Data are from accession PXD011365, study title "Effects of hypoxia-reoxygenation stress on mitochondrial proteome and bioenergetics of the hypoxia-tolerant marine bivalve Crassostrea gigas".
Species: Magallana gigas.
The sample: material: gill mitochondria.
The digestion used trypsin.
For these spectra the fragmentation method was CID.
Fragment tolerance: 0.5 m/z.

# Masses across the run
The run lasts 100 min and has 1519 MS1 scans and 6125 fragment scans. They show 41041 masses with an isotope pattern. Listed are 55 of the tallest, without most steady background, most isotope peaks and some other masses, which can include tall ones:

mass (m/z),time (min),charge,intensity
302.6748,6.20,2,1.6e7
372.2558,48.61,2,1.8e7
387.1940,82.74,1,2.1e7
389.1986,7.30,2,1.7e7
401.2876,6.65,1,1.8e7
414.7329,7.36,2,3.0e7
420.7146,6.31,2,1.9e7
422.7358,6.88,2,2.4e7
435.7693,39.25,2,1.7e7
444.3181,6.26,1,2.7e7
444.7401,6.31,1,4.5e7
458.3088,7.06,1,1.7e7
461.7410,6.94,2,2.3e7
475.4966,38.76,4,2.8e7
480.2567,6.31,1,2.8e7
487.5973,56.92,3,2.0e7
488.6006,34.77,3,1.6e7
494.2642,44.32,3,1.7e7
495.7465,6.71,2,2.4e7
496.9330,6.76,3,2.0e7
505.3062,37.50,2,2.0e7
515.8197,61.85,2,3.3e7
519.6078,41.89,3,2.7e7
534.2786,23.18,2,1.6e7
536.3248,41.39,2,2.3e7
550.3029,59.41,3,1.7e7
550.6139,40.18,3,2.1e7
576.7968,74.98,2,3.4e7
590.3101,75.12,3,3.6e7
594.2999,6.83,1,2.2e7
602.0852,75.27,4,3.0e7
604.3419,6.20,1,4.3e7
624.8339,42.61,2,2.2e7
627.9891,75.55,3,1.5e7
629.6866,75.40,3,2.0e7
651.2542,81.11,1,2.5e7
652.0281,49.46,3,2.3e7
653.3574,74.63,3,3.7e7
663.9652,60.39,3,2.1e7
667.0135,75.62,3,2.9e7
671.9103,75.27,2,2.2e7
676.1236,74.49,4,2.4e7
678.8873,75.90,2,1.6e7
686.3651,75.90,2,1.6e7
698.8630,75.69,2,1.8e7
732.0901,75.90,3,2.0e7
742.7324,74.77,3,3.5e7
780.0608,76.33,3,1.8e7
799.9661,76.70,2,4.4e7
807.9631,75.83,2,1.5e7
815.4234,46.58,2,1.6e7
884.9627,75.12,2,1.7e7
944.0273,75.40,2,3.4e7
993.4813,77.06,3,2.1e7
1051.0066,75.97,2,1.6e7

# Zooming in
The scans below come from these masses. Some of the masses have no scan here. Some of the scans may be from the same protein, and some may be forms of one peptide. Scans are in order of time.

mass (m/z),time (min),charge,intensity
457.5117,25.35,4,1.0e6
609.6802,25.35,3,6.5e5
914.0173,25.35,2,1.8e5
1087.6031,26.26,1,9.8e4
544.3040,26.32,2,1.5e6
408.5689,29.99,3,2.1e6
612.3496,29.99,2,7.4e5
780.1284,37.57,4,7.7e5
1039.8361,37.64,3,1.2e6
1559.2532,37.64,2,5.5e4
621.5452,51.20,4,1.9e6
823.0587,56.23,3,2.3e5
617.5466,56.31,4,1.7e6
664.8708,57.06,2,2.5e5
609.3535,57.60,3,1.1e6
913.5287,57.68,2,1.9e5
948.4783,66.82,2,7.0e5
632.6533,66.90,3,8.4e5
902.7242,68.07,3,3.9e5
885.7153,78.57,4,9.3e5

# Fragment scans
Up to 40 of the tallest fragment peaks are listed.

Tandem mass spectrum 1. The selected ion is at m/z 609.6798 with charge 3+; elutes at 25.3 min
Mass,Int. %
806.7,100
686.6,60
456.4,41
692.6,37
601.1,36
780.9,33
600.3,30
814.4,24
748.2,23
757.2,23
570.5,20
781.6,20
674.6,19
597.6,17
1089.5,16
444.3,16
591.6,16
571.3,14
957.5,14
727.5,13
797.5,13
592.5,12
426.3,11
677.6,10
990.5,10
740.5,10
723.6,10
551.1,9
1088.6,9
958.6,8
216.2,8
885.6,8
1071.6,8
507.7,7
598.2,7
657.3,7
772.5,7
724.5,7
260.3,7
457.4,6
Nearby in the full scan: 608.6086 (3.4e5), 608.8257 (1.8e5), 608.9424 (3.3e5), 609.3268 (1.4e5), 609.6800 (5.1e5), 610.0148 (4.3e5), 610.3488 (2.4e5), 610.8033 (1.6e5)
Candidate: SKVEPAKTTASGVDPVIK (0.99)
Matched peaks:
* 216.2 = b(2)
* 260.3 = y(2)
* 426.3 = b(4)-H2O
* 444.3 = b(4)
* 456.4 = y(4)
* 457.4 = y(4) iso1
* 507.7 = b(10)^2+
* 551.1 = b(11)^2+
* 570.5 = b(12)-H2O^2+
* 677.6 = b(14)-H2O^2+
* 686.6 = b(14)^2+
* 692.6 = y(14)^2+
* 727.5 = y(7)
* 740.5 = b(7)
* 757.2 = y(15)^2+
* 797.5 = y(8)-NH3 or y(16)-H2O^2+
* 806.7 = y(16)^2+
* 814.4 = y(8)
* 885.6 = y(9)

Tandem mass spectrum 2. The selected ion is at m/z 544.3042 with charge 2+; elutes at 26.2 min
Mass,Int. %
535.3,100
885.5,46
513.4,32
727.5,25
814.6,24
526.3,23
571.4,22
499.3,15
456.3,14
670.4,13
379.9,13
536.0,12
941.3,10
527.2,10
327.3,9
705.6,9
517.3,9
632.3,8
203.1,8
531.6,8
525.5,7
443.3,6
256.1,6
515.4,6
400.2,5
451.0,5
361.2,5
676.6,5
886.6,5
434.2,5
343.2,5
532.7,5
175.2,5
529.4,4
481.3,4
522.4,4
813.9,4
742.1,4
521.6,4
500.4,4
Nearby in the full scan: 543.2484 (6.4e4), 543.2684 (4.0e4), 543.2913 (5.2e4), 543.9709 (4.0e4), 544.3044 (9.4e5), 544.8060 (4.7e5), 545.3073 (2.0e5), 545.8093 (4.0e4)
Against scan 1, this peptide measures about 739.42 Da lighter. Recurring here: scan 1's y(4), y(7), y(8) and y(9).
Candidate: TTASGVDPVIK (0.99)
Matched peaks:
* 175.2 = a(2)
* 203.1 = b(2)
* 256.1 = b(3)-H2O
* 343.2 = b(4)-H2O
* 361.2 = b(4)
* 400.2 = b(5)-H2O
* 434.2 = y(9)-H2O^2+
* 443.3 = y(9)^2+
* 456.3 = y(4)
* 499.3 = b(6)-H2O
* 500.4 = b(6)-H2O iso1
* 517.3 = b(6)
* 535.3 = precursor-H2O^2+
* 571.4 = y(5)
* 632.3 = b(7)
* 670.4 = y(6)
* 727.5 = y(7)
* 814.6 = y(8)
* 885.5 = y(9)
* 886.6 = y(9) iso1

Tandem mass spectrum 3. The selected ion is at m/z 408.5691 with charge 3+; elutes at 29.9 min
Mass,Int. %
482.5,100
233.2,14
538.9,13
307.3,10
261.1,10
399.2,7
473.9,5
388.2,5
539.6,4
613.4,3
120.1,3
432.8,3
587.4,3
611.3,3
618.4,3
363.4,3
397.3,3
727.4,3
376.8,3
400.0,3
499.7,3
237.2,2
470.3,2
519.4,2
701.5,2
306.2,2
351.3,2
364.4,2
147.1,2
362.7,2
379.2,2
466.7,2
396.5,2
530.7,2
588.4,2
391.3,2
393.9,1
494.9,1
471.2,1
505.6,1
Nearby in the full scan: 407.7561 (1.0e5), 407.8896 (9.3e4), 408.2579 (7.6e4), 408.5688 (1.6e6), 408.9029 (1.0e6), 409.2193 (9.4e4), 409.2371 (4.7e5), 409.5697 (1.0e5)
Candidate: FLVHNPQIQK (0.99)
Matched peaks:
* 147.1 = y(1)
* 233.2 = a(2)
* 261.1 = b(2)
* 306.2 = b(5)^2+
* 307.3 = y(5)^2+
* 388.2 = y(3)
* 432.8 = y(7)^2+
* 482.5 = y(8)^2+
* 538.9 = y(9)^2+
* 611.3 = b(5)
* 613.4 = y(5)
* 727.4 = y(6)

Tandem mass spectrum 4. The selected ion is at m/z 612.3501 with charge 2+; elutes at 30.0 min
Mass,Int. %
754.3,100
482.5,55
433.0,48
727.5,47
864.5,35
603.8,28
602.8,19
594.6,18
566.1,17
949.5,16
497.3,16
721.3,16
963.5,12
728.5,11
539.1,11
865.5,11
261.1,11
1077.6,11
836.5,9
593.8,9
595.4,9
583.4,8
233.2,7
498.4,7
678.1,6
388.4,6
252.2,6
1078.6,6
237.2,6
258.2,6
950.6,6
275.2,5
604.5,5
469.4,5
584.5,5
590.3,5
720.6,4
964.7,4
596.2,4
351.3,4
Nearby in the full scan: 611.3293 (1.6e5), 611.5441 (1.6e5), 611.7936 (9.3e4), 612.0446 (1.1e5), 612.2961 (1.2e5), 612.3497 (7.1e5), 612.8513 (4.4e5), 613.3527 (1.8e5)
Same neutral mass as scan 3, in a different charge state and at about the same time. Shared peaks include scan 3's b(2), y(3), y(6), y(7)^2+ and y(8)^2+.
Candidate: FLVHNPQIQK (0.99)
Matched peaks:
* 233.2 = a(2)
* 258.2 = y(2)-NH3
* 261.1 = b(2)
* 275.2 = y(2)
* 388.4 = y(3)
* 433.0 = y(7)^2+
* 469.4 = a(4)
* 482.5 = y(8)^2+
* 497.3 = b(4)
* 539.1 = y(9)^2+ or b(9)^2+
* 583.4 = a(5)
* 727.5 = y(6)
* 728.5 = y(6) iso1
* 836.5 = b(7)
* 864.5 = y(7)
* 865.5 = y(7) iso1
* 949.5 = b(8)
* 950.6 = b(8) iso1
* 963.5 = y(8)
* 964.7 = y(8) iso1
* 1077.6 = b(9)
* 1078.6 = b(9) iso1

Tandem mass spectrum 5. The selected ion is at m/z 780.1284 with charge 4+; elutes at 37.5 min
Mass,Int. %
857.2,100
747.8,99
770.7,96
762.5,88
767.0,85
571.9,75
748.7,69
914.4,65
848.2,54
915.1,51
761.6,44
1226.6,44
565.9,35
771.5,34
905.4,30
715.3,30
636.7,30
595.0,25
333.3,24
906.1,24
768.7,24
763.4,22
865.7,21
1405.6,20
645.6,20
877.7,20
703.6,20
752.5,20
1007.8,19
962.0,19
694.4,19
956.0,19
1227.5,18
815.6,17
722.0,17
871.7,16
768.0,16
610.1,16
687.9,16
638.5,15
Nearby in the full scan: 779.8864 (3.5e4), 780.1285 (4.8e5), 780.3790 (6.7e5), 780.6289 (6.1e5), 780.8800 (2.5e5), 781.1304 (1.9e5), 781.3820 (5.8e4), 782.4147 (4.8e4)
Candidate: SEGTILNTNSSSVDPPAAQKEGTTSPDSAQK (0.90)
Matched peaks:
* 571.9 = y(17)^3+
* 610.1 = y(18)^3+
* 715.3 = b(7)
* 857.2 = y(17)^2+
* 871.7 = b(18)^2+ or y(26)-H2O^3+
* 877.7 = y(26)^3+
* 914.4 = y(18)^2+
* 1007.8 = y(20)^2+
* 1405.6 = b(14)

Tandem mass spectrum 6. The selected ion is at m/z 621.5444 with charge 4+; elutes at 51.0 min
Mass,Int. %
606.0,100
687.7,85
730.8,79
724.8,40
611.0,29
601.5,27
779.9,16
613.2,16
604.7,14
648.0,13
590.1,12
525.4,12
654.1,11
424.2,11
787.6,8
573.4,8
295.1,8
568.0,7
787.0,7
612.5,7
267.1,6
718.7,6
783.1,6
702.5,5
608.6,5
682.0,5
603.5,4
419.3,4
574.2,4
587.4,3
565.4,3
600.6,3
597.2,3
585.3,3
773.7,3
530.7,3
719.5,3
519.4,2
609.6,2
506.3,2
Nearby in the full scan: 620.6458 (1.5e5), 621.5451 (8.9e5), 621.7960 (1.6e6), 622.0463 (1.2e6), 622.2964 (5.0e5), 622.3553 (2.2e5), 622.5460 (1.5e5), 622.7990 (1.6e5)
Candidate: M[Oxidation]FETEEKPNTDSPVWEKPFR (0.90)
Matched peaks:
* 267.1 = a(2)
* 295.1 = b(2)
* 419.3 = y(3)
* 424.2 = b(3)
* 525.4 = b(4) or y(13)^3+
* 611.0 = y(15)^3+
* 654.1 = b(5) or y(16)^3+
* 687.7 = y(17)^3+
* 730.8 = y(18)^3+
* 787.0 = y(13)^2+

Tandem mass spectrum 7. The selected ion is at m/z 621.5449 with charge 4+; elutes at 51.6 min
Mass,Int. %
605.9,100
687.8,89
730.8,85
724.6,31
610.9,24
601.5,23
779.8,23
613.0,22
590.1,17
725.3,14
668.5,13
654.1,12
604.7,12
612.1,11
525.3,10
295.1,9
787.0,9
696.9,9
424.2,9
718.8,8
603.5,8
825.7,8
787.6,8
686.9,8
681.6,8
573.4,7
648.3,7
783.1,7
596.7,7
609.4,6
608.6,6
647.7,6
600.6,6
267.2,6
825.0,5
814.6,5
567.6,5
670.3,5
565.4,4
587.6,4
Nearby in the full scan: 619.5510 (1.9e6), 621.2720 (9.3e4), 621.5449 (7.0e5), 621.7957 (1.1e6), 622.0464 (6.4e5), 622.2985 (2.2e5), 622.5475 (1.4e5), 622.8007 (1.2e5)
The same precursor as scan 6. The peaks in common include scan 6's b(2), b(3), y(13)^2+, y(15)^3+, y(17)^3+ and y(18)^3+.
Candidate: M[Oxidation]FETEEKPNTDSPVWEKPFR (0.99)
Matched peaks:
* 267.2 = a(2)
* 295.1 = b(2)
* 424.2 = b(3)
* 525.3 = b(4) or y(13)^3+
* 573.4 = y(9)^2+
* 603.5 = b(10)-H2O^2+
* 610.9 = y(15)^3+
* 654.1 = y(16)^3+ or b(5)
* 687.8 = y(17)^3+
* 724.6 = y(18)-H2O^3+
* 730.8 = y(18)^3+
* 779.8 = y(19)^3+
* 783.1 = b(6)
* 787.0 = y(13)^2+

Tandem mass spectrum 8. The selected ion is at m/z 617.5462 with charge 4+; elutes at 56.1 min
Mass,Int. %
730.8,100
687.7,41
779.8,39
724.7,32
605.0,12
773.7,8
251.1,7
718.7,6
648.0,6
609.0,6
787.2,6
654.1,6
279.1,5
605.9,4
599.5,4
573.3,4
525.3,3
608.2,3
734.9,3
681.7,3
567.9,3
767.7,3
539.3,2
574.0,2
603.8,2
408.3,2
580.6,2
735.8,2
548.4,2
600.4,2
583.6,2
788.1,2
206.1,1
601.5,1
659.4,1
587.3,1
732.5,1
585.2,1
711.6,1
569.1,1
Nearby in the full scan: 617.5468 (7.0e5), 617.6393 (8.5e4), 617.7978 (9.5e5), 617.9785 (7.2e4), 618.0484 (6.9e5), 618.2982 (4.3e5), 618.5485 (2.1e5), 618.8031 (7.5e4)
Relative to scan 6, the neutral mass is about 15.99 Da lighter. The peaks in common include scan 6's y(17)^3+ and y(18)^3+. Shifted by that mass: that scan's b(2) to 279.1, b(3) to 408.3.
Candidate: MFETEEKPNTDSPVWEKPFR (0.90)
Matched peaks:
* 251.1 = a(2)
* 279.1 = b(2)
* 408.3 = b(3)
* 573.3 = y(9)^2+
* 687.7 = y(17)^3+
* 730.8 = y(18)^3+
* 773.7 = y(19)-H2O^3+ or y(19)-NH3^3+
* 779.8 = y(19)^3+

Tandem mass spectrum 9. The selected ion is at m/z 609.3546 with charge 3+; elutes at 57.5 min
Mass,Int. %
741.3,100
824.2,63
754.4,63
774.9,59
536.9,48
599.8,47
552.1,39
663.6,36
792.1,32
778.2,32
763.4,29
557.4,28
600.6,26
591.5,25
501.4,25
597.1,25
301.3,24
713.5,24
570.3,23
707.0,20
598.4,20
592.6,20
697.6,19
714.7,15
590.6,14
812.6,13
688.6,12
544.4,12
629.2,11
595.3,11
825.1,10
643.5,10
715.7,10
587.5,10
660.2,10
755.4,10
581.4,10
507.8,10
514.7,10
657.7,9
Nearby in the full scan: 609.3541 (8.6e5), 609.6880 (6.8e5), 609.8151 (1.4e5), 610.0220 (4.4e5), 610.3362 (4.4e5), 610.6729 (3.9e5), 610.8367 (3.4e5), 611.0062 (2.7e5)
Candidate: KQIAEPSPYVVLSLGPK (0.99)
Matched peaks:
* 301.3 = y(3)
* 501.4 = y(5)
* 507.8 = b(9)^2+
* 536.9 = y(10)^2+
* 557.4 = b(10)^2+
* 570.3 = b(5)
* 629.2 = y(12)^2+
* 663.6 = b(12)^2+
* 707.0 = b(13)^2+
* 713.5 = y(7)
* 754.4 = b(7)
* 755.4 = b(7) iso1
* 792.1 = b(15)^2+
* 812.6 = y(8)

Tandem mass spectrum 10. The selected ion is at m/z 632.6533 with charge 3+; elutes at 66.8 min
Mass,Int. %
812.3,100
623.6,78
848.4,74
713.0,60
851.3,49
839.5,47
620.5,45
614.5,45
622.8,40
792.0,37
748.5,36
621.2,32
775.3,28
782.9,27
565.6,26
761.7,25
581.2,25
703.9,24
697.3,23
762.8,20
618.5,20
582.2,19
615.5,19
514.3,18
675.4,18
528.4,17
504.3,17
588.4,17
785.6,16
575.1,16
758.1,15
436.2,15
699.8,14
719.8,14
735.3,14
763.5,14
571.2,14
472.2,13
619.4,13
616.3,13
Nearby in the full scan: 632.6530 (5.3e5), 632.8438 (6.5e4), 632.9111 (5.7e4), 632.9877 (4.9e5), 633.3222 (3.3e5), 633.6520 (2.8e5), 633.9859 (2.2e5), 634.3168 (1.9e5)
Candidate: SLLSAPDM[Oxidation]TLDQNFSLK (0.90)
Matched peaks:
* 472.2 = b(5)
* 713.0 = y(12)^2+
* 748.5 = y(13)^2+
* 775.3 = b(14)^2+
* 792.0 = y(14)^2+
* 848.4 = y(15)^2+
* 851.3 = y(7)

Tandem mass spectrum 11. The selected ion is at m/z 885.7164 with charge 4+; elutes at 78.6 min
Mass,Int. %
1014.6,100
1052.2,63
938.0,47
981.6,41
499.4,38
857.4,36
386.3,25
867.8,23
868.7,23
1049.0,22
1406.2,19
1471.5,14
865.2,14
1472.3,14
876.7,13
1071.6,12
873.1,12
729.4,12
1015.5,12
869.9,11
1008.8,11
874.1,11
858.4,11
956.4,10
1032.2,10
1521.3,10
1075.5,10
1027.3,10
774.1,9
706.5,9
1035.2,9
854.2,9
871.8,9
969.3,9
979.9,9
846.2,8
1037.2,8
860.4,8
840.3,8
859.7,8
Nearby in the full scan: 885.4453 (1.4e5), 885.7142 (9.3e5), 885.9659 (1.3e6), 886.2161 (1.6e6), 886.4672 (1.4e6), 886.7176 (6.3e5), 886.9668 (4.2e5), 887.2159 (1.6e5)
Candidate: GIADAFDLPGLREM[Oxidation]VEDIIAEQIANIMVLPNR (0.90)
Matched peaks:
* 386.3 = y(3)
* 499.4 = y(4)
* 729.4 = y(6)
* 857.4 = b(16)-H2O^2+ or b(16)-NH3^2+
* 956.4 = y(8)
* 979.9 = b(18)^2+
* 1406.2 = b(26)^2+
* 1521.3 = b(28)^2+

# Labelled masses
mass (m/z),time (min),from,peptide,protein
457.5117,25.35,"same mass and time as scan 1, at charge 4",SKVEPAKTTASGVDPVIK,Extended synaptotagmin-2 (A0A8W8NU13)
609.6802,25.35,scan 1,SKVEPAKTTASGVDPVIK,Extended synaptotagmin-2 (A0A8W8NU13)
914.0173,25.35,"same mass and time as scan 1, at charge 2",SKVEPAKTTASGVDPVIK,Extended synaptotagmin-2 (A0A8W8NU13)
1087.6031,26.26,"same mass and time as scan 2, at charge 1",TTASGVDPVIK,Extended synaptotagmin-2 (A0A8W8NU13)
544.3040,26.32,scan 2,TTASGVDPVIK,Extended synaptotagmin-2 (A0A8W8NU13)
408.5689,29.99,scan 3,FLVHNPQIQK,Extended synaptotagmin-2 (A0A8W8NU13)
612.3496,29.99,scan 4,FLVHNPQIQK,Extended synaptotagmin-2 (A0A8W8NU13)
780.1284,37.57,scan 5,SEGTILNTNSSSVDPPAAQKEGTTSPDSAQK,Extended synaptotagmin-2 (A0A8W8NU13)
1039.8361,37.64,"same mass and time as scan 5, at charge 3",SEGTILNTNSSSVDPPAAQKEGTTSPDSAQK,Extended synaptotagmin-2 (A0A8W8NU13)
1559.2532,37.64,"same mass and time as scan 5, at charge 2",SEGTILNTNSSSVDPPAAQKEGTTSPDSAQK,Extended synaptotagmin-2 (A0A8W8NU13)
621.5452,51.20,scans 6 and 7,M[Oxidation]FETEEKPNTDSPVWEKPFR,Extended synaptotagmin-2 (A0A8W8NU13)
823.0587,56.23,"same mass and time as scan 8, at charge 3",MFETEEKPNTDSPVWEKPFR,Extended synaptotagmin-2 (A0A8W8NU13)
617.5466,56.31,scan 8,MFETEEKPNTDSPVWEKPFR,Extended synaptotagmin-2 (A0A8W8NU13)
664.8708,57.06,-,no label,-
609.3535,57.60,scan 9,KQIAEPSPYVVLSLGPK,Extended synaptotagmin-2 (A0A8W8NU13)
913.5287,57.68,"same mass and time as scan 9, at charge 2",KQIAEPSPYVVLSLGPK,Extended synaptotagmin-2 (A0A8W8NU13)
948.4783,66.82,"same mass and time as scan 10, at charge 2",SLLSAPDM[Oxidation]TLDQNFSLK,Extended synaptotagmin-2 (A0A8W8NU13)
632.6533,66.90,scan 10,SLLSAPDM[Oxidation]TLDQNFSLK,Extended synaptotagmin-2 (A0A8W8NU13)
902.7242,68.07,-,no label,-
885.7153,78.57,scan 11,GIADAFDLPGLREM[Oxidation]VEDIIAEQIANIMVLPNR,Extended synaptotagmin-2 (A0A8W8NU13)

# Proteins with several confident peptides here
- Scans 1, 2, 3, 4, 5, 6, 7, 8, 9, 10 and 11: 8 peptides of Extended synaptotagmin-2 (A0A8W8NU13, Magallana gigas). These scans cover residues 239-270, 453-499, 530-546 and 573-621 of its 822 residues.